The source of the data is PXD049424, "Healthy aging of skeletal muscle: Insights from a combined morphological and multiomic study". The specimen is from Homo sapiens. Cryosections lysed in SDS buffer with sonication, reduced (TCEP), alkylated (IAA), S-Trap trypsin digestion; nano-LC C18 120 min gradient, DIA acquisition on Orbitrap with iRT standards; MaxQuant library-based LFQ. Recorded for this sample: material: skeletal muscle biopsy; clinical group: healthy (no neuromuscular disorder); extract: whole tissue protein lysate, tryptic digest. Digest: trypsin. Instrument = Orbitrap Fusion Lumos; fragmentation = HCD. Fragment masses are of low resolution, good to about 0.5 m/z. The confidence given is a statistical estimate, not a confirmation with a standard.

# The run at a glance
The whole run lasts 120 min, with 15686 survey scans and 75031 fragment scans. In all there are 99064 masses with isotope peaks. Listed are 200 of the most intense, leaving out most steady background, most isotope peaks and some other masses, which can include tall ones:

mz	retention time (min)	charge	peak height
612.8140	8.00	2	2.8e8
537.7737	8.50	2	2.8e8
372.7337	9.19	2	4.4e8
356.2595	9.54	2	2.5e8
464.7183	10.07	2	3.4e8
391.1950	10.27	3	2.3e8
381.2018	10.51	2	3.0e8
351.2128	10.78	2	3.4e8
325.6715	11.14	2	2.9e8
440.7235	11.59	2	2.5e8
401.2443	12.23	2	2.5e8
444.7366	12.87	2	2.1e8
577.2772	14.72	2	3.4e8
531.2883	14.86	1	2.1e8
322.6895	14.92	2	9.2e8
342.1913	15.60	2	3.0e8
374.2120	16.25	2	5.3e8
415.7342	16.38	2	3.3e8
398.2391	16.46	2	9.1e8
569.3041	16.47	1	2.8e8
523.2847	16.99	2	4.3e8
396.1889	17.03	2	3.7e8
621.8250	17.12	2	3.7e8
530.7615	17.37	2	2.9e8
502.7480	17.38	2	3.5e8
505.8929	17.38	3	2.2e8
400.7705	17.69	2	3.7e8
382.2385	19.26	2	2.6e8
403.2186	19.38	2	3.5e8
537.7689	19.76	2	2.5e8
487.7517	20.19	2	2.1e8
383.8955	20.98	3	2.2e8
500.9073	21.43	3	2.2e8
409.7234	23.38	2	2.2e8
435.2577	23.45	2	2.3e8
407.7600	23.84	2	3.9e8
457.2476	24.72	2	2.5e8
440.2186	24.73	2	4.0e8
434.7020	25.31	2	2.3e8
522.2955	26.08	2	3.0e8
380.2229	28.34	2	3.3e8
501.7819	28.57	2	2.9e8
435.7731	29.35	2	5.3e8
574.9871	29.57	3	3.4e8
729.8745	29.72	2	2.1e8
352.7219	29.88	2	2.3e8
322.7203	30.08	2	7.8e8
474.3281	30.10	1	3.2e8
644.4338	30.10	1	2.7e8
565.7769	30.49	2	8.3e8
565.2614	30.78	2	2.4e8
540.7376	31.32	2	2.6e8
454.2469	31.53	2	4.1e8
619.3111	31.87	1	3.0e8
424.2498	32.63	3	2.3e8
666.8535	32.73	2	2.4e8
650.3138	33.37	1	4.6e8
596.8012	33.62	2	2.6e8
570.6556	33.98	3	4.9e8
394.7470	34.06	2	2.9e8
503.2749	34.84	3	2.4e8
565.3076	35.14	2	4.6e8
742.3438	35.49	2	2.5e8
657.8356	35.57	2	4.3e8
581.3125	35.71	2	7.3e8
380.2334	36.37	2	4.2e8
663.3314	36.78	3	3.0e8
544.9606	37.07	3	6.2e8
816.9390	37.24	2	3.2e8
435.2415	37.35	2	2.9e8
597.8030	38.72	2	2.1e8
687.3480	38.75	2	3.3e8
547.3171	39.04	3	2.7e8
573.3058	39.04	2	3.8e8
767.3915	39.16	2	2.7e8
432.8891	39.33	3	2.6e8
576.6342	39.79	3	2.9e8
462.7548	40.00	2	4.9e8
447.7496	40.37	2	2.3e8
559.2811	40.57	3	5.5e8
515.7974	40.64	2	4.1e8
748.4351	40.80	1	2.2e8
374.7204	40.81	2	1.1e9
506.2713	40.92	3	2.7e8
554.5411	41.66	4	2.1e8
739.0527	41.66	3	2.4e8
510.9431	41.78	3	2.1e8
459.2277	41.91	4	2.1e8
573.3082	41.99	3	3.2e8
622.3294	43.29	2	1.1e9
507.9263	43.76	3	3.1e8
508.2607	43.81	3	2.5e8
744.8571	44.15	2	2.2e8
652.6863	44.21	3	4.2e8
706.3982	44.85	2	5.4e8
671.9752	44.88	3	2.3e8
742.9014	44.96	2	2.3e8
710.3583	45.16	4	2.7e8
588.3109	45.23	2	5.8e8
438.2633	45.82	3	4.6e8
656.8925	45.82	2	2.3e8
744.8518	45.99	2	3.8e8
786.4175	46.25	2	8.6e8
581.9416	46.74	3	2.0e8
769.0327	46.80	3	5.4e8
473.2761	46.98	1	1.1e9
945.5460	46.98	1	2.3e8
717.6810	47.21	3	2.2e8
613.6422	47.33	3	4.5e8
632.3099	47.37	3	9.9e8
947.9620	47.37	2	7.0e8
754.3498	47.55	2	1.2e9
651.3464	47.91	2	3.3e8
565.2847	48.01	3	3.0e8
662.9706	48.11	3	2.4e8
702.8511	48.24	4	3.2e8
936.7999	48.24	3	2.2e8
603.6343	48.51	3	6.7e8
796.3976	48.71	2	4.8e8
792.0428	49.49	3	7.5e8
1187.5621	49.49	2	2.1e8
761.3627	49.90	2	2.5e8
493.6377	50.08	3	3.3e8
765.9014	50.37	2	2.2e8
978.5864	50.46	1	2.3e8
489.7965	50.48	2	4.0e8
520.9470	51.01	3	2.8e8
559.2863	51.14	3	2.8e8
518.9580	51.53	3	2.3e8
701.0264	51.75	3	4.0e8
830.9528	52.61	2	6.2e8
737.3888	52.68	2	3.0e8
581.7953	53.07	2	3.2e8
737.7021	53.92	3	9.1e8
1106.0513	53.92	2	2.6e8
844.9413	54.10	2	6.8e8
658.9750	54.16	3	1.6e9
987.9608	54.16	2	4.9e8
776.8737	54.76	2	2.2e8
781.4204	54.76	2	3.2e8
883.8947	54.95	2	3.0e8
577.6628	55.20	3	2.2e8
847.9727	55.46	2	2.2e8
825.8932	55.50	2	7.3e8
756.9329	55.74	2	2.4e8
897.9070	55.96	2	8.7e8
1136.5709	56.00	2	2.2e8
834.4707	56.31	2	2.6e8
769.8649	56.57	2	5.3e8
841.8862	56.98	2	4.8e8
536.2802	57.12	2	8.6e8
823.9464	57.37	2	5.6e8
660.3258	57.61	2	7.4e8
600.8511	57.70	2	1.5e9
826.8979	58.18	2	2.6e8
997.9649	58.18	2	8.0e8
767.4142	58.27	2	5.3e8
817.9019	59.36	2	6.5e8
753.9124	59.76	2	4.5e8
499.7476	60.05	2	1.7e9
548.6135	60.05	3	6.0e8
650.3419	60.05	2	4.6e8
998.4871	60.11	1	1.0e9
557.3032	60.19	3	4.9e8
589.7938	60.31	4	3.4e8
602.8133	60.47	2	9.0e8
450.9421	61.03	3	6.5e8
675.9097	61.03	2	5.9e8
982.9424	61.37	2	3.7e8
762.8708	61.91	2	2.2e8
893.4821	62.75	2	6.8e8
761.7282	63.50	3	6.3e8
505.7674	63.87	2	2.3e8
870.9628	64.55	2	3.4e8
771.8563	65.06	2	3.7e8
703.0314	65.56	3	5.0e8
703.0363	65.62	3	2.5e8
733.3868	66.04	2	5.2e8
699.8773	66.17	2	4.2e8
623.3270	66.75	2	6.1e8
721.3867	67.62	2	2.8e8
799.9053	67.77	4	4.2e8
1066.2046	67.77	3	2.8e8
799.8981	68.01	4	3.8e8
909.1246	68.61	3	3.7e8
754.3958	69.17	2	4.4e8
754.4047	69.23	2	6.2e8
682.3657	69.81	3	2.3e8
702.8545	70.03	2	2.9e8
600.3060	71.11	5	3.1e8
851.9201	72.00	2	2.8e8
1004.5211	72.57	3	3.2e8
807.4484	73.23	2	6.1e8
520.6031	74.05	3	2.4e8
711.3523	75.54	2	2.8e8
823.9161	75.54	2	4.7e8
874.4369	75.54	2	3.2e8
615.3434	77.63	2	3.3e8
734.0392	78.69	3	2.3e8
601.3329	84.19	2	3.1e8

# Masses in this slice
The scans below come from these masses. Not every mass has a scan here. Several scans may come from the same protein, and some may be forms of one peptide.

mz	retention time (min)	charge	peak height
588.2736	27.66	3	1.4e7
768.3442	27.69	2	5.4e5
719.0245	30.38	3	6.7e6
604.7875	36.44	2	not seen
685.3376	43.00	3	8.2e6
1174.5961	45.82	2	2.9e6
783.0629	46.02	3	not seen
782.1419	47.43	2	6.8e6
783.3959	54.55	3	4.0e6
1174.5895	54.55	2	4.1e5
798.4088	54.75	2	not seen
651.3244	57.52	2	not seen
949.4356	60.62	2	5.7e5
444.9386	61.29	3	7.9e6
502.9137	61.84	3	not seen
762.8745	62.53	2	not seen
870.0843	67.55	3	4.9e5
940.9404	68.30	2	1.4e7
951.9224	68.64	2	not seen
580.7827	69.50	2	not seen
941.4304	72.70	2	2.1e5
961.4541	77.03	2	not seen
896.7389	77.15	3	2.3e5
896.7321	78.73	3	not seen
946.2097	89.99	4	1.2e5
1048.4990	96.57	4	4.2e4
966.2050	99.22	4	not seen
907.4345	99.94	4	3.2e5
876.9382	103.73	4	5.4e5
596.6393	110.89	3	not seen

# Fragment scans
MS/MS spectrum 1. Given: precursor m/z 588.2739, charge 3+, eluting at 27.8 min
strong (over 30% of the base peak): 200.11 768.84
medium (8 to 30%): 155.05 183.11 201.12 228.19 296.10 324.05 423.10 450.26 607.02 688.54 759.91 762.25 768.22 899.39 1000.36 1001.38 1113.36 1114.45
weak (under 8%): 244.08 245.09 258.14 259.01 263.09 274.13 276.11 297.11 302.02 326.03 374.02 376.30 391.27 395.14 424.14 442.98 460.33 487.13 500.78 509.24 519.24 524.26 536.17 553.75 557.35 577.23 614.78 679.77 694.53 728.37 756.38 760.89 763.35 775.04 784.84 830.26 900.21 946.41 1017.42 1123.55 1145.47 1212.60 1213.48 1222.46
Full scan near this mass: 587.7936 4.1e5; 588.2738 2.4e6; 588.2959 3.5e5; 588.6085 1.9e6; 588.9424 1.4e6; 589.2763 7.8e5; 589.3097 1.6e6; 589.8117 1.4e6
Candidates, best first:
1. NIC[+57.0215]YVITHGDAKDQE (confidence 99%)
Source protein: Myosin regulatory light chain 11 (MYL11, Q96A32)
Marked peaks:
200.11  a2
228.19  b2
258.14  y2-H2O
259.01  y2-NH3
276.11  y2
296.10  y5++
374.02  y3-NH3
391.27  y3
450.26  y8++
500.78  y9++
519.24  y4
557.35  y10++
607.02  y11++
688.54  y12++
762.25  y7
768.84  y13++
899.39  y8
900.21  y8 isotope
1000.36  y9
1113.36  y10
1114.45  y10 isotope
1212.60  y11
1213.48  y11 isotope

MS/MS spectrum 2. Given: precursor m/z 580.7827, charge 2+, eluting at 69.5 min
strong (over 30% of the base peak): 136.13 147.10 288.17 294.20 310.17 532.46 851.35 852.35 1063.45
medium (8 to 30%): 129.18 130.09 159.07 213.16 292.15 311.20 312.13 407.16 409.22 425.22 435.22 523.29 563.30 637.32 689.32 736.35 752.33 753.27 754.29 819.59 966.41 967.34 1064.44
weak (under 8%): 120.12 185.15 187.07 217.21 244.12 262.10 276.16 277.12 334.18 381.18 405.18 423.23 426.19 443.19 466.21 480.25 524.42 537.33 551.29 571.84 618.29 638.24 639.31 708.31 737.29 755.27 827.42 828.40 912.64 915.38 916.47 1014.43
Candidates, best first:
1. PPDVGGNVDYK (confidence 99%)
Source protein: Myosin regulatory light chain 11 (MYL11, Q96A32)
Marked peaks:
129.18  y1-H2O
136.13  imm(Y)
147.10  y1
292.15  b3-H2O or y2-H2O
310.17  y2 or b3
381.18  a4
407.16  y3-H2O
409.22  b4
425.22  y3
466.21  b5
523.29  b6
532.46  y10++
571.84  prec-H2O++
637.32  b7
708.31  a8
736.35  b8
737.29  b8 isotope
752.33  y7
753.27  y7 isotope
851.35  y8 or b9
966.41  y9
967.34  y9 isotope
1014.43  b10
1063.45  y10
1064.44  y10 isotope

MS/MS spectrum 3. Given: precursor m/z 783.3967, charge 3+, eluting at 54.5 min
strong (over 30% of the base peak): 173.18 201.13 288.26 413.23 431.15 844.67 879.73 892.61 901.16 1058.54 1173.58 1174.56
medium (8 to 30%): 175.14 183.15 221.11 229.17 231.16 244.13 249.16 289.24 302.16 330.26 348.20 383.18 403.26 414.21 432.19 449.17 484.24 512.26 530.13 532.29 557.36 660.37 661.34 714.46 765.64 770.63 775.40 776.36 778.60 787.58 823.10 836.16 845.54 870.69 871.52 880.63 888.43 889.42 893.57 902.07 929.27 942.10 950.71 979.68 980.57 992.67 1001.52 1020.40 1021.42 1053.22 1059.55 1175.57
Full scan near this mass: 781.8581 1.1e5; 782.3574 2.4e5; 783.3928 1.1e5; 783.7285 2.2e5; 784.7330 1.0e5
Candidates, best first:
1. EAFTVIDQNR[+0.9840]DGIIDKEDLR (confidence 85%)
Source protein: Myosin regulatory light chain 11 (MYL11, Q96A32)
Marked peaks:
173.18  a2
175.14  y1
183.15  b2-H2O
201.13  b2
288.26  y2
348.20  b3
403.26  y3
431.15  b4-H2O
432.19  b4-H2O isotope
449.17  b4
532.29  y4
660.37  y5
775.40  y6
787.58  b14++
844.67  y14++
888.43  y7
889.42  y7 isotope
901.16  y15++
950.71  y16++
1001.52  y8
1058.54  y9
1059.55  y9 isotope
1173.58  y10
1174.56  y10 isotope

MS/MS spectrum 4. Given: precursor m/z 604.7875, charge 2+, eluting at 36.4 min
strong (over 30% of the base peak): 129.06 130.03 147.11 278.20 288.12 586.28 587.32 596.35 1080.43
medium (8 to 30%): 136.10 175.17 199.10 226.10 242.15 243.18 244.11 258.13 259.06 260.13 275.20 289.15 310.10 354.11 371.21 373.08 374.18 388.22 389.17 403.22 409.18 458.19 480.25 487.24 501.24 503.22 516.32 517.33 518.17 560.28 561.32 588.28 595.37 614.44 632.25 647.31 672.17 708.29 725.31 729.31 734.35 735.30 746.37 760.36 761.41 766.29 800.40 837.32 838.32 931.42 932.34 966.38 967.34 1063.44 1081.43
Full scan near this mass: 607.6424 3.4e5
Candidates, best first:
1. KNEELDAMMK (confidence 99%)
Source protein: Myosin regulatory light chain 11 (MYL11, Q96A32)
Marked peaks:
129.06  y1-H2O
147.11  y1
226.10  b2-NH3
243.18  b2
260.13  y2-H2O
278.20  y2
354.11  b3-H2O
409.18  y3
480.25  y4
501.24  b4
595.37  y5
614.44  b5
708.29  y6
729.31  b6
800.40  b7
837.32  y7
931.42  b8
932.34  b8 isotope
966.38  y8
967.34  y8 isotope
1063.44  y9-NH3
1080.43  y9
1081.43  y9 isotope

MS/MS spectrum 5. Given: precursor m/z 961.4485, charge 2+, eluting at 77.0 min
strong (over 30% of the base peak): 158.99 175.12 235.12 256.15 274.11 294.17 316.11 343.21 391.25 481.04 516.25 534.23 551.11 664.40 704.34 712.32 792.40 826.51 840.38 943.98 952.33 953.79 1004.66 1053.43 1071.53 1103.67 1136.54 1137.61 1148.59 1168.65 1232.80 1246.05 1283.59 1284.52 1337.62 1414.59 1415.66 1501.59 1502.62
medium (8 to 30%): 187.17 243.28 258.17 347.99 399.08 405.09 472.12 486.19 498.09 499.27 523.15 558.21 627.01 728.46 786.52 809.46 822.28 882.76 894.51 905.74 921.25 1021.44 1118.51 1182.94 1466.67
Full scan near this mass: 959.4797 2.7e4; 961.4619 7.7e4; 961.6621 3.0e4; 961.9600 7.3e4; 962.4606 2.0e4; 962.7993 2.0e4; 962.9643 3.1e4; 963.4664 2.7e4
Candidates, best first:
1. SSVFSMFDQTQIQEFK (confidence 99%)
Source protein: Myosin regulatory light chain 11 (MYL11, Q96A32)
Marked peaks:
175.12  b2
256.15  b3-H2O
274.11  b3
294.17  y2
405.09  y3-H2O
551.11  y4
664.40  y5
792.40  y6
952.33  prec-H2O++
1021.44  y8
1118.51  y9-H2O
1136.54  y9
1137.61  y9 isotope
1283.59  y10
1284.52  y10 isotope
1414.59  y11
1415.66  y11 isotope
1501.59  y12
1502.62  y12 isotope

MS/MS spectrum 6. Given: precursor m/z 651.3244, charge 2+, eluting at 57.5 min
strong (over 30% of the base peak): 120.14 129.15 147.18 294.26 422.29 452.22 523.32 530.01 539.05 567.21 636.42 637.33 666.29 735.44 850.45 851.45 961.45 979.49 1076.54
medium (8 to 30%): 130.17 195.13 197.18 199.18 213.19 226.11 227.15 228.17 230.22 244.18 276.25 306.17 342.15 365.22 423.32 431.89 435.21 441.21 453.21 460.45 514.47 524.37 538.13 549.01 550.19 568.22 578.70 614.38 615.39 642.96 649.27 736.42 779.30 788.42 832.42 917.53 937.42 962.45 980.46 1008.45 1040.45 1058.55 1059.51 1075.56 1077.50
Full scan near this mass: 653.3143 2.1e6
Candidates, best first: no reliable match

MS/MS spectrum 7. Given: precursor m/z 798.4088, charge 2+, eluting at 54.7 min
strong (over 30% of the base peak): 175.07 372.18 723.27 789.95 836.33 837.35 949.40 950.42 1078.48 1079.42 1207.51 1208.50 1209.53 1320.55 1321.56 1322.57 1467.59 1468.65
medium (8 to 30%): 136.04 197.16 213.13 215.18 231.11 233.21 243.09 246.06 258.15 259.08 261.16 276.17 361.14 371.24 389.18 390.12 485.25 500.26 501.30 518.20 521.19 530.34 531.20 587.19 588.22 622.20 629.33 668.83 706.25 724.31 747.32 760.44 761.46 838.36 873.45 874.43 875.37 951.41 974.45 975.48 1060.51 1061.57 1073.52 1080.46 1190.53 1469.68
Candidates, best first:
1. KFLEELLTTQCDR (confidence 99%)
Source protein: Myosin regulatory light chain 11 (MYL11, Q96A32)
Marked peaks:
175.07  y1
258.15  b2-H2O
276.17  b2
361.14  a3
371.24  b3-H2O
372.18  b3-NH3
389.18  b3
500.26  b4-H2O
518.20  b4
521.19  y4
622.20  y5
629.33  b5-H2O
706.25  y6-NH3
723.27  y6
724.31  y6 isotope
760.44  b6
761.46  b6 isotope
836.33  y7
837.35  y7 isotope
873.45  b7
949.40  y8
950.42  y8 isotope
974.45  b8
975.48  b8 isotope
1060.51  y9-H2O
1061.57  y9-H2O isotope
1078.48  y9
1190.53  y10-NH3
1207.51  y10
1320.55  y11
1467.59  y12

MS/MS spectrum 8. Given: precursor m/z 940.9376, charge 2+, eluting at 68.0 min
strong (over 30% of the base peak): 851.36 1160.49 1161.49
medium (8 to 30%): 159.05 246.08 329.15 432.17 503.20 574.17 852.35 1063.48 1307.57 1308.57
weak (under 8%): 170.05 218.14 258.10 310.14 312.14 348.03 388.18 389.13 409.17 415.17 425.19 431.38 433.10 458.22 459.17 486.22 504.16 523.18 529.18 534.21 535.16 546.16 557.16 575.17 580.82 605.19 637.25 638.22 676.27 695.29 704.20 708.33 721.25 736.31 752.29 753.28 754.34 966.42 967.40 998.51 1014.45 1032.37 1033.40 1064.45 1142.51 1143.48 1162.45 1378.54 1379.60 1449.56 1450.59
Relative to scan 2, this peptide measures about 720.31 Da heavier. Recurring here: scan 2's y3, y7, y9 and y10.
Candidates, best first:
1. NMWAAFPPDVGGNVDYK (confidence 99%)
Source protein: Myosin regulatory light chain 11 (MYL11, Q96A32)
Marked peaks:
159.05  imm(W)
218.14  a2
246.08  b2
310.14  y2
415.17  b3-NH3
425.19  y3
432.17  b3
433.10  b3 isotope
486.22  b4-NH3
503.20  b4
504.16  b4 isotope
546.16  a5
557.16  b5-NH3
574.17  b5
575.17  b5 isotope
580.82  y11++
638.22  y5
695.29  y6
704.20  b6-NH3
721.25  b6
752.29  y7
753.28  y7 isotope
851.36  y8
852.35  y8 isotope
966.42  y9
967.40  y9 isotope
1063.48  y10
1064.45  y10 isotope
1142.51  y11-H2O
1160.49  y11
1161.49  y11 isotope
1307.57  y12
1308.57  y12 isotope
1378.54  y13
1379.60  y13 isotope
1449.56  y14
1450.59  y14 isotope

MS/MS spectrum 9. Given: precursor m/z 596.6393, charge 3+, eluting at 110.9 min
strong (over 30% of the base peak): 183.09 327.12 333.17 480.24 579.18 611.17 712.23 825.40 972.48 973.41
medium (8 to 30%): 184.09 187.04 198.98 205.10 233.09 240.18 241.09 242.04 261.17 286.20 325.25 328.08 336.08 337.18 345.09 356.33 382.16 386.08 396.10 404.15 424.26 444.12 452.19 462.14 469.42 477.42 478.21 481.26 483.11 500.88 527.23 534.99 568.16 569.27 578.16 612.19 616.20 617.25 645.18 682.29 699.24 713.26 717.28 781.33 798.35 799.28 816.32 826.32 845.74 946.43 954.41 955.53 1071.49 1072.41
Candidates, best first:
1. SGPINFTVFLTMFGEK (confidence 99%)
Source protein: Myosin regulatory light chain 11 (MYL11, Q96A32)
Marked peaks:
242.04  b3
333.17  y3
337.18  b4-H2O
452.19  b5-NH3
480.24  y4
481.26  y4 isotope
611.17  y5
616.20  b6
712.23  y6
713.26  y6 isotope
717.28  b7 or y12++
798.35  b8-H2O
816.32  b8
825.40  y7
826.32  y7 isotope
972.48  y8
973.41  y8 isotope
1071.49  y9

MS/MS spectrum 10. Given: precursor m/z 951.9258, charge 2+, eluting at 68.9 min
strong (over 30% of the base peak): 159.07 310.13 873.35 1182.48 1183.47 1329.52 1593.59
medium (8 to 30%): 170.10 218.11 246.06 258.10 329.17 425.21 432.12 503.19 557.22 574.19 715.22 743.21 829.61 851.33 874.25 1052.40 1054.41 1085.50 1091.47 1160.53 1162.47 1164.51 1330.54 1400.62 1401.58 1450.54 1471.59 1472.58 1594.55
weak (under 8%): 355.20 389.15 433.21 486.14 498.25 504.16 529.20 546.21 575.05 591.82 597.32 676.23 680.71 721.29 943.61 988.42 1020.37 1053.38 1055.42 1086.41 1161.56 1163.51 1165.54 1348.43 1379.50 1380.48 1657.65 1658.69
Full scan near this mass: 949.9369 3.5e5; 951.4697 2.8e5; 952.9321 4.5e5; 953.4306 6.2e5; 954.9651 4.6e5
Against scan 8, this peptide measures about 21.98 Da heavier. Recurring here: scan 8's b2, b3, b4, b5, b6, y2, y3 and y8. Moved by the same mass, divided by the ion's charge: that scan's y9 to 988.42, y10 to 1085.50, y11 to 1182.48, y11++ to 591.82, y12 to 1329.52.
Candidates, best first:
1. NMWAAFPPDVGGNVDYK, carrying a sodium ion in place of a proton (+21.982 Da) at an undetermined site (confidence 90%)
Source protein: Myosin regulatory light chain 11 (MYL11, Q96A32)
Marked peaks:
159.07  imm(W)
218.11  a2
246.06  b2
310.13  y2
425.21  y3
432.12  b3
433.21  b3 isotope
486.14  b4-NH3
503.19  b4
504.16  b4 isotope
546.21  a5
557.22  b5-NH3
574.19  b5
575.05  b5 isotope
591.82  y11++
721.29  b6
829.61  y15++
851.33  y8
988.42  y9
1052.40  b9
1053.38  b9 isotope
1085.50  y10
1086.41  y10 isotope
1164.51  y11-H2O
1182.48  y11
1183.47  y11 isotope
1329.52  y12
1330.54  y12 isotope
1379.50  b13
1380.48  b13 isotope
1400.62  y13
1401.58  y13 isotope
1471.59  y14
1472.58  y14 isotope
1593.59  b15
1594.55  b15 isotope
1657.65  y15
1658.69  y15 isotope

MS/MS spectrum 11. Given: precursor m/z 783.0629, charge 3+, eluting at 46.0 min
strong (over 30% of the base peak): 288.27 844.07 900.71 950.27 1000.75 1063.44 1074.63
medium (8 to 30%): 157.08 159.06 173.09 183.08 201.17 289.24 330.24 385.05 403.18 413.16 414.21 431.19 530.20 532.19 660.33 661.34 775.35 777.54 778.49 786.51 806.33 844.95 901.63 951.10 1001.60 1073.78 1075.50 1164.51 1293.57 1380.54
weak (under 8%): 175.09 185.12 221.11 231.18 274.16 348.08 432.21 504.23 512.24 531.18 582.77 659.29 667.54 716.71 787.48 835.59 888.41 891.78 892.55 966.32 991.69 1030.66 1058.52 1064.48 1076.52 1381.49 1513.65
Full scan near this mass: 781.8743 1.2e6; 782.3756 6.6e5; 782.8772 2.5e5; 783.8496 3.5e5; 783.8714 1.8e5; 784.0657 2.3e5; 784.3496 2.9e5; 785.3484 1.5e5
Compared with scan 3, this peptide measures about 1.00 Da lighter. The peaks in common include that scan's y3, y4, y5, y6, y7, y9, y15++ and y16++.
Candidates, best first:
1. EAFTVIDQNRDGIIDKEDLR (confidence 90%)
Source protein: Myosin regulatory light chain 11 (MYL11, Q96A32)
Marked peaks:
157.08  y1-H2O
173.09  a2
175.09  y1
183.08  b2-H2O
201.17  b2
288.27  y2
330.24  b3-H2O
348.08  b3
403.18  y3
431.19  b4-H2O
432.21  b4-H2O isotope
530.20  b5-H2O or y9++
532.19  y4
660.33  y5
667.54  y17+++
716.71  y18+++
775.35  y6
786.51  y13++
844.07  y14++
888.41  y7
900.71  y15++
950.27  y16++
991.69  y17-H2O++
1000.75  y17++
1030.66  b18++
1058.52  y9

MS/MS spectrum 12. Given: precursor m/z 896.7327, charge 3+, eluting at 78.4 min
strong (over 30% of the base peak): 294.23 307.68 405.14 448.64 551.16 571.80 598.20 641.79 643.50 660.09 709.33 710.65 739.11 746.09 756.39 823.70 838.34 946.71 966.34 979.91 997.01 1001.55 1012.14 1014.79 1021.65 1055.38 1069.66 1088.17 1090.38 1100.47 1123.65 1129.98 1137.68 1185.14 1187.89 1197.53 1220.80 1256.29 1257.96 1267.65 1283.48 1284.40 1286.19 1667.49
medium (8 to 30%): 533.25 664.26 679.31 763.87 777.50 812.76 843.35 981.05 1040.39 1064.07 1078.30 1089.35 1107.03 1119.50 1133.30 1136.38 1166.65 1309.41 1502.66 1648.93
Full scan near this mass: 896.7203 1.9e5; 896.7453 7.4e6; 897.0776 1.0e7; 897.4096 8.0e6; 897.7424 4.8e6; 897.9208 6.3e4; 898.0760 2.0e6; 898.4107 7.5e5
Candidates, best first:
1. RTVEGGS[+79.9663]SSVFSMFDQTQIQEFK (confidence 30%)
2. RTVEGGSS[+79.9663]SVFSMFDQTQIQEFK (confidence 25%)
3. RTVEGGSSS[+79.9663]VFSMFDQTQIQEFK (confidence 15%)
4. RT[+79.9663]VEGGSSSVFSMFDQTQIQEFK (confidence 10%)
The peaks do not settle the modification site.
Source protein: Myosin regulatory light chain 11 (MYL11, Q96A32)
Marked peaks (first sequence):
294.23  y2
533.25  y4-H2O
551.16  y4
664.26  y5
756.39  b8-H3PO4
843.35  b9-H3PO4
1021.65  y8
1040.39  b10
1069.66  b19++
1119.50  y9-NH3
1133.30  b20++
1136.38  y9
1166.65  y20++
1283.48  y10
1284.40  y10 isotope
1648.93  y13

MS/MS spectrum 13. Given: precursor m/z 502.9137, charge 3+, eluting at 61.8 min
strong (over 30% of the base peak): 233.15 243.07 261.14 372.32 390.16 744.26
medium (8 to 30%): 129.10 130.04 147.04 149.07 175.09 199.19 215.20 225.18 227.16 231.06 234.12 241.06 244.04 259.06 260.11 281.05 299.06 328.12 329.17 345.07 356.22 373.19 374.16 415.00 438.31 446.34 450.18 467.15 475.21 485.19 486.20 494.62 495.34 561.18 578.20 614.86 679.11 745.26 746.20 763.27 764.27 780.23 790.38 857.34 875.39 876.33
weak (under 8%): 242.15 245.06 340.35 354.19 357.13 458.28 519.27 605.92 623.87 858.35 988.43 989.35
Candidates, best first:
1. FLEELLT[-18.0106]TQC[+57.0215]DR (confidence 70%)
Source protein: Myosin regulatory light chain 11 (MYL11, Q96A32), if the peptide is right
Marked peaks:
175.09  y1
233.15  a2
243.07  b2-H2O
261.14  b2
340.35  y5++
390.16  b3
415.00  b7++
438.31  y7++
450.18  y3
494.62  y8++
519.27  b4
561.18  y4-NH3
578.20  y4
623.87  y10++
679.11  y5
875.39  y7
876.33  y7 isotope
988.43  y8

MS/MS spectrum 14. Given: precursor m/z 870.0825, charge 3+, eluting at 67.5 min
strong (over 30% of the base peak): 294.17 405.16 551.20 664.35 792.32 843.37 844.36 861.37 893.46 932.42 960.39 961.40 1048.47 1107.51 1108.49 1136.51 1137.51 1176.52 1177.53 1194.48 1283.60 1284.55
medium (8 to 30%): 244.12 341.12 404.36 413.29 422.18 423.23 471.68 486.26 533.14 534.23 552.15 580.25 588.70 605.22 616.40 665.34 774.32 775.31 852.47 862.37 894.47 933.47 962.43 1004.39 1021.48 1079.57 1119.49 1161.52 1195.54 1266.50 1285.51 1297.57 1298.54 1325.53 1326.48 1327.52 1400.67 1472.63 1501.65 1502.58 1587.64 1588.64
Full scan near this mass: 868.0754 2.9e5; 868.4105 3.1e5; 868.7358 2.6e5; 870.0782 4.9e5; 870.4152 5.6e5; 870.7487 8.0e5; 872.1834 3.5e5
Relative to scan 5, this peptide measures about 686.34 Da heavier. Recurring here: that scan's y2, y4, y5, y6, y8, y9, y10 and y12. Moved by the same mass: that scan's b2 to 861.37 (b9 here), b3 to 960.39 (b10 here).
Candidates, best first:
1. RTVEGGSSSVFSMFDQTQIQEFK (confidence 99%)
Source protein: Myosin regulatory light chain 11 (MYL11, Q96A32)
Marked peaks:
244.12  b4++
294.17  y2
405.16  y3-H2O
423.23  y3
486.26  b4
534.23  y4-NH3
551.20  y4
552.15  y4 isotope
664.35  y5
665.34  y5 isotope
774.32  b8
792.32  y6
843.37  b9-H2O
861.37  b9
862.37  b9 isotope
893.46  y7
894.47  y7 isotope
932.42  a10
960.39  b10
1021.48  y8
1107.51  b11
1108.49  b11 isotope
1119.49  y9-NH3
1136.51  y9
1137.51  y9 isotope
1176.52  y21++
1194.48  b12
1195.54  b12 isotope
1266.50  y10-NH3
1283.60  y10
1284.55  y10 isotope
1325.53  b13
1326.48  b13 isotope
1472.63  b14
1501.65  y12
1502.58  y12 isotope
1587.64  b15
1588.64  b15 isotope

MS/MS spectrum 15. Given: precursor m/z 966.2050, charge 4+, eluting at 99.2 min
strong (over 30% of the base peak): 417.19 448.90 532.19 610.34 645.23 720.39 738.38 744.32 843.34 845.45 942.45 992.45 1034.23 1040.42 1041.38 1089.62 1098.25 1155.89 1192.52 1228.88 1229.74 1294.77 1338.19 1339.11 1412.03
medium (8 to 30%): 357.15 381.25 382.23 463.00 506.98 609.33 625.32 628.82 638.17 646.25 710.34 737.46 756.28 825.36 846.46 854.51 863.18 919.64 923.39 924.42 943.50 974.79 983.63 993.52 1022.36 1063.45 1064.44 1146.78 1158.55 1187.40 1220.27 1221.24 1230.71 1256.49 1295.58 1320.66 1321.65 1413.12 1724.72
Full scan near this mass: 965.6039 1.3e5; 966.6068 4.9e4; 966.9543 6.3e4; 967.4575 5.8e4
Candidates, best first:
1. RTVEGGS[+79.9663]SSVFSMFDQTQIQEFKEAFTVIDQNR (confidence 50%)
2. RTVEGGSS[+79.9663]SVFSMFDQTQIQEFKEAFTVIDQNR (confidence 20%)
3. RT[+79.9663]VEGGSSSVFSMFDQTQIQEFKEAFTVIDQNR (confidence 20%)
The peaks do not settle the modification site.
Source protein: Myosin regulatory light chain 11 (MYL11, Q96A32)
Marked peaks (first sequence):
357.15  b3
417.19  y3
532.19  y4
645.23  y5
646.25  y5 isotope
744.32  y6
756.28  b8-H3PO4
843.34  b9-H3PO4
845.45  y7
846.46  y7 isotope
919.64  y15++
923.39  b9-H2O
983.63  y16++
992.45  y8
993.52  y8 isotope
1022.36  b10-H2O
1034.23  y17++
1040.42  b10
1041.38  b10 isotope
1063.45  y9
1064.44  y9 isotope
1098.25  y18++
1155.89  y19++
1187.40  b11
1192.52  y10
1220.27  y20-H2O++
1228.88  y20++
1256.49  b12-H2O
1294.77  y21++
1320.66  y11
1321.65  y11 isotope
1338.19  y22++
1412.03  y23++
1724.72  y14

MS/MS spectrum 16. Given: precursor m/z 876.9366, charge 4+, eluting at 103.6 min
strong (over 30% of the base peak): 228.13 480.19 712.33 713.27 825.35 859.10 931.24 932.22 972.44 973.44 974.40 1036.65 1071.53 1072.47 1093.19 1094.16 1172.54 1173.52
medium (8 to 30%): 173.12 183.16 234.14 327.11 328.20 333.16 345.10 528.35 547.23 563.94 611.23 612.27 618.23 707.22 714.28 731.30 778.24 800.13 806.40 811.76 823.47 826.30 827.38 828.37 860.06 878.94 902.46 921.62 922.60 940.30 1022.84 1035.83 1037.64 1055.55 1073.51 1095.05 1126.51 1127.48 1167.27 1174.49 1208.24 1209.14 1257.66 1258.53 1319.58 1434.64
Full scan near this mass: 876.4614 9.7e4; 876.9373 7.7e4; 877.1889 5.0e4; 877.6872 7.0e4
Candidates, best first:
1. LNVKNEELDAMMKEASGPINFTVFLTMFGEK via the M+1 peak (confidence 70%)
2. LNVKNEELDAMMKEASGPIN[+0.9840]FTVFLTMFGEK (confidence 20%)
The extra dalton could be deamidation or an isotope peak.
Source protein: Myosin regulatory light chain 11 (MYL11, Q96A32)
Marked peaks (first sequence):
228.13  b2
327.11  b3
333.16  y3
480.19  y4
528.35  b9++
563.94  b10++
611.23  y5
712.33  y6
713.27  y6 isotope
778.24  b21+++
823.47  b14++
825.35  y7
826.30  y7 isotope
859.10  b15++
902.46  b16++
931.24  b17++
972.44  y8
973.44  y8 isotope
1035.83  b19++
1055.55  b9
1071.53  y9
1093.19  b20++
1126.51  b10
1127.48  b10 isotope
1172.54  y10
1208.24  b22-H2O++
1257.66  b11 or b23-H2O++
1319.58  y11

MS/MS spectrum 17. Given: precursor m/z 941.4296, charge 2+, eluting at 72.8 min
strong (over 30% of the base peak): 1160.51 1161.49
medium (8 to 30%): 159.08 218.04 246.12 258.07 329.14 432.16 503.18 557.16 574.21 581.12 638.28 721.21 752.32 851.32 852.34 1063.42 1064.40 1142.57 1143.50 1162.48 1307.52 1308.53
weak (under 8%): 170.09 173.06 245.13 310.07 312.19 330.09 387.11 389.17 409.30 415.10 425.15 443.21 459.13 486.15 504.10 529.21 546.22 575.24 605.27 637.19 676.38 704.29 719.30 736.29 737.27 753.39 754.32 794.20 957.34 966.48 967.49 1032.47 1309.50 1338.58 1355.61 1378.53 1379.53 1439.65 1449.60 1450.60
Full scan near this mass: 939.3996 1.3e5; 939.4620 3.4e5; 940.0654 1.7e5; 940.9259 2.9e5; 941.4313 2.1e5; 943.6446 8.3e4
Candidates, best first:
1. NMWAAFPPDVGGN[+0.9840]VDYK (confidence 50%)
2. NMWAAFPPDVGGNVDYK via the M+1 peak (confidence 25%)
The extra dalton could be deamidation or an isotope peak.
Source protein: Myosin regulatory light chain 11 (MYL11, Q96A32), if the peptide is right
Marked peaks (first sequence):
159.08  imm(W)
218.04  a2
246.12  b2
310.07  y2
415.10  b3-NH3
425.15  y3
432.16  b3
486.15  b4-NH3
503.18  b4
504.10  b4 isotope
546.22  a5
557.16  b5-NH3
574.21  b5
575.24  b5 isotope
581.12  y11++
704.29  b6-NH3
721.21  b6
736.29  y7-NH3
852.34  y8
967.49  y9
1143.50  y11-H2O
1161.49  y11
1162.48  y11 isotope
1308.53  y12
1309.50  y12 isotope
1379.53  y13
1439.65  b14-H2O

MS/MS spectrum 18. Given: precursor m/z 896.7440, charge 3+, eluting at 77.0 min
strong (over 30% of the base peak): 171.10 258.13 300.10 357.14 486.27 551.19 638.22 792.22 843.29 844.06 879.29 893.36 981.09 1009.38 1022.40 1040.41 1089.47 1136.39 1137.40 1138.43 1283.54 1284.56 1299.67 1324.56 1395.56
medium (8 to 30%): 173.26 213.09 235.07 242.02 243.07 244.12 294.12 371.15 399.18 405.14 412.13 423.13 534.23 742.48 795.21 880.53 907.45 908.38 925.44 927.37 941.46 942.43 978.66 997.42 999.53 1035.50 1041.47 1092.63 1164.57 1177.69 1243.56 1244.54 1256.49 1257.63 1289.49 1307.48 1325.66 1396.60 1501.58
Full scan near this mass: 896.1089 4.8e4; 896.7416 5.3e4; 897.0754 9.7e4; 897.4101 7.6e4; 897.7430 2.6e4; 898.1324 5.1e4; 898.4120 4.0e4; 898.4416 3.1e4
Relative to scan 14, the neutral mass is about 79.98 Da heavier. Shared peaks include that scan's y2, y3, y4, y6, y7, y9, y10 and y12. Shifted by that mass: that scan's b10 to 1040.41.
Candidates, best first:
1. RTVEGGS[+79.9663]SSVFSMFDQTQIQEFK (confidence 55%)
2. RTVEGGSS[+79.9663]SVFSMFDQTQIQEFK (confidence 35%)
3. RTVEGGSSS[+79.9663]VFSMFDQTQIQEFK (confidence 5%)
The peaks do not settle the modification site.
Source protein: Myosin regulatory light chain 11 (MYL11, Q96A32)
Marked peaks (first sequence):
258.13  b2
294.12  y2
357.14  b3
405.14  y3-H2O
423.13  y3
486.27  b4
534.23  y4-NH3
551.19  y4
638.22  b12++
742.48  y12-H2O++
792.22  y6
843.29  b9-H3PO4
893.36  y7
942.43  b10-H3PO4
1040.41  b10
1041.47  b10 isotope
1089.47  b11-H3PO4
1136.39  y9
1137.40  y9 isotope
1256.49  b12-H2O
1257.63  b12-H2O isotope
1283.54  y10
1284.56  y10 isotope
1307.48  b13-H3PO4
1501.58  y12

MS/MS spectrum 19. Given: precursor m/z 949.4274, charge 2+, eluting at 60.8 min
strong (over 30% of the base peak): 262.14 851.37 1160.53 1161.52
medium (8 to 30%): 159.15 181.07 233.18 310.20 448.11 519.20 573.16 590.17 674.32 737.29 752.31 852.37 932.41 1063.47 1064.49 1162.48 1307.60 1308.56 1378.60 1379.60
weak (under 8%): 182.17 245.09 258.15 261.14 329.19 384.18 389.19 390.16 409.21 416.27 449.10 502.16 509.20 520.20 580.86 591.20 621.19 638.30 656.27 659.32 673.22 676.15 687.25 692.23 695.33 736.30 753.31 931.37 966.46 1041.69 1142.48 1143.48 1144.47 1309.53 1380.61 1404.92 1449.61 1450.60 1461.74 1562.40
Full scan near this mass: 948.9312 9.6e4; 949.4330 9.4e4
Candidates, best first:
1. NM[+15.9949]WAAFPPDVGGNVDYK via the M+1 peak (confidence 60%)
Source protein: Myosin regulatory light chain 11 (MYL11, Q96A32), if the peptide is right
Marked peaks:
159.15  imm(W)
245.09  b2-NH3
262.14  b2
310.20  y2
448.11  b3
449.10  b3 isotope
502.16  b4-NH3
519.20  b4
520.20  b4 isotope
573.16  b5-NH3
580.86  y11++
590.17  b5
621.19  y5-NH3
638.30  y5
695.33  y6
737.29  b6
752.31  y7
851.37  y8
852.37  y8 isotope
931.37  b8
966.46  y9
1063.47  y10
1064.49  y10 isotope
1142.48  y11-H2O
1160.53  y11
1161.52  y11 isotope
1307.60  y12
1378.60  y13
1379.60  y13 isotope
1449.61  y14
1450.60  y14 isotope

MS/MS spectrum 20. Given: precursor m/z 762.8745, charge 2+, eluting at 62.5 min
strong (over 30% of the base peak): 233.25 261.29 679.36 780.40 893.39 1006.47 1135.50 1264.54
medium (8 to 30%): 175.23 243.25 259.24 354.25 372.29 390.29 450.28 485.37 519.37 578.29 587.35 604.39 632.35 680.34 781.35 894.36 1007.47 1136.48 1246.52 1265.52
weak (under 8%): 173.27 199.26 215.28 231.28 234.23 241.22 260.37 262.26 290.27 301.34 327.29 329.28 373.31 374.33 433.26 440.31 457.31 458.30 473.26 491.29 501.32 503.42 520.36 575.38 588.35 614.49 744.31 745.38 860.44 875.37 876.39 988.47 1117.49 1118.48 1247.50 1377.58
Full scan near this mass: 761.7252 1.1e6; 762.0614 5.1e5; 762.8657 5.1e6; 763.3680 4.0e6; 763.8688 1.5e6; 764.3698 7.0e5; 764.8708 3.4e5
Candidates, best first:
1. FLEELLTTQC[+57.0215]DR (confidence 99%)
Source protein: Myosin regulatory light chain 11 (MYL11, Q96A32)
Marked peaks:
175.23  y1
233.25  a2
243.25  b2-H2O
261.29  b2
290.27  y2
372.29  b3-H2O
373.31  b3-H2O isotope
390.29  b3
433.26  y3-NH3
450.28  y3
491.29  a4
501.32  b4-H2O
519.37  b4
520.36  b4 isotope
578.29  y4
604.39  a5
614.49  b5-H2O
632.35  b5
679.36  y5
680.34  y5 isotope
745.38  b6
780.40  y6
781.35  y6 isotope
875.37  y7-H2O
893.39  y7
894.36  y7 isotope
988.47  y8-H2O
1006.47  y8
1007.47  y8 isotope
1117.49  y9-H2O
1135.50  y9
1136.48  y9 isotope
1246.52  y10-H2O
1247.50  y10-H2O isotope
1264.54  y10
1265.52  y10 isotope
1377.58  y11

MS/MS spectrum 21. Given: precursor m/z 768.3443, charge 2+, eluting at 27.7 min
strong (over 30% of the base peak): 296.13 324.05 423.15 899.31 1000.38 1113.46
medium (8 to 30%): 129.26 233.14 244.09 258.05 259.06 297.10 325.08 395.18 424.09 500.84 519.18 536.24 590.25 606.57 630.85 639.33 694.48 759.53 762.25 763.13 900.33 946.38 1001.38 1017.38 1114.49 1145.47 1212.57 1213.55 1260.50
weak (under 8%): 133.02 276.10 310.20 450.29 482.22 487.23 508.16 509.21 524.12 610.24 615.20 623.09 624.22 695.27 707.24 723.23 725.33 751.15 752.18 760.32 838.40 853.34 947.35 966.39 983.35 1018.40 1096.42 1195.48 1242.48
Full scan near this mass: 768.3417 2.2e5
Against scan 1, this peptide measures about 227.13 Da lighter. The two peak together, so the shorter may have broken off the longer in the ion source. The peaks in common include scan 1's y4, y7, y8, y8++, y9, y9++, y10 and y11.
Candidates, best first:
1. C[+57.0215]YVITHGDAKDQE (confidence 99%)
Source protein: Myosin regulatory light chain 11 (MYL11, Q96A32)
Marked peaks:
133.02  a1
258.05  y2-H2O
259.06  y2-NH3
276.10  y2
296.13  a2
324.05  b2
395.18  a3
423.15  b3
424.09  b3 isotope
450.29  y8++
500.84  y9++
508.16  a4
509.21  b9++
519.18  y4
536.24  b4
590.25  y5
630.85  b11++
759.53  prec-H2O++
762.25  y7
763.13  y7 isotope
899.31  y8
900.33  y8 isotope
946.38  b8
947.35  b8 isotope
983.35  y9-NH3
1000.38  y9
1001.38  y9 isotope
1017.38  b9
1018.40  b9 isotope
1096.42  y10-NH3
1113.46  y10
1114.49  y10 isotope
1145.47  b10
1195.48  y11-NH3
1212.57  y11
1213.55  y11 isotope
1242.48  b11-H2O
1260.50  b11

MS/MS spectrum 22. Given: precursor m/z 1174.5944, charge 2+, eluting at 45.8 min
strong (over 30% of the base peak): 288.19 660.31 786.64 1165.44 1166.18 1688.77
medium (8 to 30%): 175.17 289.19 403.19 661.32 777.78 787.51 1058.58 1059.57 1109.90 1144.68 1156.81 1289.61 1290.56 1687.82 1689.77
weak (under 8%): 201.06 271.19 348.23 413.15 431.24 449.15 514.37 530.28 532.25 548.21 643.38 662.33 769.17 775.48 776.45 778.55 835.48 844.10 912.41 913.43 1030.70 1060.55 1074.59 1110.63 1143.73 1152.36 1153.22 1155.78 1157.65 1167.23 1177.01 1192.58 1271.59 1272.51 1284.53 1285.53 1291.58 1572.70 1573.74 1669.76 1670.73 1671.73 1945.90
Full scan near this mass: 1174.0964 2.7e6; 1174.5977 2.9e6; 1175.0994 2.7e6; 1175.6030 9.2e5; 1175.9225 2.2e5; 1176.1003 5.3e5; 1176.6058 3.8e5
Candidates, best first:
1. EAFTVIDQ[+0.9840]NRDGIIDKEDLR (confidence 45%)
2. EAFTVIDQN[+0.9840]RDGIIDKEDLR (confidence 35%)
The peaks do not settle the modification site.
Source protein: Myosin regulatory light chain 11 (MYL11, Q96A32), if the peptide is right
Marked peaks (first sequence):
175.17  y1
201.06  b2
271.19  y2-NH3
288.19  y2
348.23  b3
403.19  y3
431.24  b4-H2O
449.15  b4
514.37  y4-H2O
530.28  b5-H2O
532.25  y4
548.21  b5
660.31  y5
661.32  b6
662.33  b6 isotope
775.48  y6
777.78  y13-H2O++
786.64  y13++
835.48  y14-H2O++
1058.58  y9
1059.57  y9 isotope
1074.59  y18++
1109.90  y19++
1165.44  prec-H2O++
1290.56  b11
1291.58  b11 isotope
1572.70  y13
1573.74  b14
1669.76  y14-H2O
1687.82  y14
1688.77  b15
1689.77  b15 isotope
1945.90  b17

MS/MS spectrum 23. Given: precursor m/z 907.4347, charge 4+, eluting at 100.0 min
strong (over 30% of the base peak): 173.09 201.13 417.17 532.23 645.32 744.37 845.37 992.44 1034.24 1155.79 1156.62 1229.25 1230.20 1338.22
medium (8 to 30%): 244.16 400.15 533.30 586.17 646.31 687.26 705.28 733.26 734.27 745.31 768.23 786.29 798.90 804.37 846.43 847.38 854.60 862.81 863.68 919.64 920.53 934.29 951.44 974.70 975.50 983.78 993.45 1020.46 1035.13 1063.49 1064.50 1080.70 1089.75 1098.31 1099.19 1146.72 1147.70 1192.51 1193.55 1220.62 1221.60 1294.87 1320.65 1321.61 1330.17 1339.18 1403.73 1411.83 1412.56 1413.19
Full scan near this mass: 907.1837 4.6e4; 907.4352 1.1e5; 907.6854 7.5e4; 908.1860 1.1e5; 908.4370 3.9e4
Candidates, best first:
1. TVEGGSSSVFSMFDQTQIQEFKEAFTVIDQNR via the M+1 peak (confidence 90%)
Source protein: Myosin regulatory light chain 11 (MYL11, Q96A32)
Marked peaks:
173.09  a2
201.13  b2
400.15  y3-NH3
417.17  y3
532.23  y4
533.30  y4 isotope
645.32  y5
646.31  y5 isotope
687.26  b8-H2O
705.28  b8
744.37  y6
745.31  y6 isotope
786.29  b9-H2O
798.90  y13++
804.37  b9
845.37  y7
846.43  y7 isotope
863.68  y21+++
919.64  y15++
951.44  b10 or b18++
974.70  y24+++ or y16-H2O++
983.78  y16++
992.44  y8
993.45  y8 isotope
1020.46  b11-H2O
1034.24  y17++
1063.49  y9
1064.50  y9 isotope
1098.31  y18++
1155.79  y19++
1192.51  y10
1193.55  y10 isotope
1229.25  y20++
1294.87  y21++
1320.65  y11
1321.61  y11 isotope
1338.22  y22++
1411.83  y23++

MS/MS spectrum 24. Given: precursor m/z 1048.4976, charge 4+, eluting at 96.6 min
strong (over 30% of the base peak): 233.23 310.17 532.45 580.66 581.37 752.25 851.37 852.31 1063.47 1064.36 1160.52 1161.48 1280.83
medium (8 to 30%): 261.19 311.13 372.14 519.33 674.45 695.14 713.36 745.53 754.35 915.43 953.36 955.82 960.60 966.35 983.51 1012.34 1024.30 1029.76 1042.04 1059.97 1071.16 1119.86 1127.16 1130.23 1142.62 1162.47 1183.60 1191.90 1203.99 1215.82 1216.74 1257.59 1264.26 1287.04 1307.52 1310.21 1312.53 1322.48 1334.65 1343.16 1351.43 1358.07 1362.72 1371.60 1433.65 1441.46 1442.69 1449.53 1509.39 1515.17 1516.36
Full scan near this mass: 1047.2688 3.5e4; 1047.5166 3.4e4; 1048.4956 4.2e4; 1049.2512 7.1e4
Against scan 8, the neutral mass is about 2310.10 Da heavier. Shared peaks include scan 8's y2, y7, y8, y9, y10, y11, y11++ and y12.
Candidates, best first:
1. FLEELLTTQCDRFSQEEIKNMWAAFPPDVGGNVDYK (confidence 90%)
Source protein: Myosin regulatory light chain 11 (MYL11, Q96A32)
Marked peaks:
233.23  a2
261.19  b2
310.17  y2
372.14  b3-H2O
519.33  b4
532.45  y10++
580.66  y11++
752.25  y7
851.37  y8
852.31  y8 isotope
966.35  y9
1063.47  y10
1064.36  y10 isotope
1160.52  y11
1161.48  y11 isotope
1307.52  y12
1362.72  b22-H2O++ or y24-H2O++
1371.60  y24++ or b22++
1433.65  b24-H2O++
1442.69  b24++
1516.36  b25++

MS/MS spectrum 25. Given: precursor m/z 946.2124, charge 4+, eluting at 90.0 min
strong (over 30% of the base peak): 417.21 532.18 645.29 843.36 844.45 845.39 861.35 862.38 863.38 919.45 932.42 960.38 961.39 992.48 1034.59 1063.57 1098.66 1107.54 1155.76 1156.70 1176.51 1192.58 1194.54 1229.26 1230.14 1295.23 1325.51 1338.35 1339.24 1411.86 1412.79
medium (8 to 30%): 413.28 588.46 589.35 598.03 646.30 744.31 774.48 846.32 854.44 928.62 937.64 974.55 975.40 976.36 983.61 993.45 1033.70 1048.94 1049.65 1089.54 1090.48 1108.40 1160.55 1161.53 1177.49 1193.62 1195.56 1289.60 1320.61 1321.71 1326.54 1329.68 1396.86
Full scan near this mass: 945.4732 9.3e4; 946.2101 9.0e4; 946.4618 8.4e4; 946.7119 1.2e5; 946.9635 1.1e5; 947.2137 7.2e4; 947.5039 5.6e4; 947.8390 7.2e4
Against scan 14, the neutral mass is about 1173.59 Da heavier. The peaks in common include scan 14's b8, b9, b10, b11, b12 and b13.
Candidates, best first:
1. RTVEGGSSSVFSMFDQTQIQEFKEAFTVIDQNR (confidence 99%)
Source protein: Myosin regulatory light chain 11 (MYL11, Q96A32)
Marked peaks:
417.21  y3
532.18  y4
598.03  b12++
645.29  y5
646.30  y5 isotope
744.31  y6
774.48  b8
843.36  b9-H2O
844.45  b9-H2O isotope
845.39  y7
846.32  y7 isotope
861.35  b9
862.38  b9 isotope
919.45  y15++
960.38  b10
961.39  b10 isotope
983.61  y16++
992.48  y8
993.45  y8 isotope
1063.57  y9
1107.54  b11
1108.40  b11 isotope
1155.76  y19++
1176.51  b12-H2O
1192.58  y10
1193.62  y10 isotope
1194.54  b12
1195.56  b12 isotope
1229.26  y20++
1320.61  y11
1321.71  y11 isotope
1325.51  b13
1326.54  b13 isotope
1338.35  y22++
1411.86  y23++

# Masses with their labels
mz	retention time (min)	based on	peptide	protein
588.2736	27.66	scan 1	NIC[+57.0215]YVITHGDAKDQE	MYL11
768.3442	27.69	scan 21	C[+57.0215]YVITHGDAKDQE	MYL11
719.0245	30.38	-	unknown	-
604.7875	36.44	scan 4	KNEELDAMMK	MYL11
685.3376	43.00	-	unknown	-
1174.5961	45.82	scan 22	EAFTVIDQ[+0.9840]NRDGIIDKEDLR (only a guess)	MYL11, if the peptide is right
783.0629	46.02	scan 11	EAFTVIDQNRDGIIDKEDLR	MYL11
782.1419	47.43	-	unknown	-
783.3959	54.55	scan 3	EAFTVIDQNR[+0.9840]DGIIDKEDLR	MYL11
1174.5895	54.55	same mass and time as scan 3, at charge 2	EAFTVIDQNR[+0.9840]DGIIDKEDLR	MYL11
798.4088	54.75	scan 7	KFLEELLTTQCDR	MYL11
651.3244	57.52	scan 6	unknown	-
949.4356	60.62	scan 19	NM[+15.9949]WAAFPPDVGGNVDYK via the M+1 peak (uncertain)	MYL11, if the peptide is right
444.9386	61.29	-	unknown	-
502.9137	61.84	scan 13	FLEELLT[-18.0106]TQC[+57.0215]DR (uncertain)	MYL11, if the peptide is right
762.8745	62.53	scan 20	FLEELLTTQC[+57.0215]DR	MYL11
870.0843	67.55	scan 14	RTVEGGSSSVFSMFDQTQIQEFK	MYL11
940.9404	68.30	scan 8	NMWAAFPPDVGGNVDYK	MYL11
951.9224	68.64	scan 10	NMWAAFPPDVGGNVDYK with a sodium ion in place of a proton (+21.982 Da) (unlocalised)	MYL11
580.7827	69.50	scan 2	PPDVGGNVDYK	MYL11
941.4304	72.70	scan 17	NMWAAFPPDVGGN[+0.9840]VDYK (only a guess)	MYL11, if the peptide is right
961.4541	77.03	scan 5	SSVFSMFDQTQIQEFK	MYL11
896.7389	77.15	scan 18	RTVEGGS[+79.9663]SSVFSMFDQTQIQEFK (site uncertain)	MYL11
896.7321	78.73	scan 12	RTVEGGS[+79.9663]SSVFSMFDQTQIQEFK (site uncertain)	MYL11
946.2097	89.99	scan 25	RTVEGGSSSVFSMFDQTQIQEFKEAFTVIDQNR	MYL11
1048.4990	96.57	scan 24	FLEELLTTQCDRFSQEEIKNMWAAFPPDVGGNVDYK	MYL11
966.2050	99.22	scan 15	RTVEGGS[+79.9663]SSVFSMFDQTQIQEFKEAFTVIDQNR (site uncertain)	MYL11
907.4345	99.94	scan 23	TVEGGSSSVFSMFDQTQIQEFKEAFTVIDQNR via the M+1 peak	MYL11
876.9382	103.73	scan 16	LNVKNEELDAMMKEASGPINFTVFLTMFGEK via the M+1 peak (uncertain)	MYL11
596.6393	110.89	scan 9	SGPINFTVFLTMFGEK	MYL11

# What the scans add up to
- Scans 1, 2, 3, 4, 5, 7, 8, 9, 10, 11, 12, 14, 15, 16, 18, 20, 21, 23, 24 and 25: 15 peptides of Myosin regulatory light chain 11 (MYL11, Q96A32). These scans cover residues 9-51, 60-90 and 118-169 of its 169 residues. Scans 13, 17, 19 and 22 may belong here too.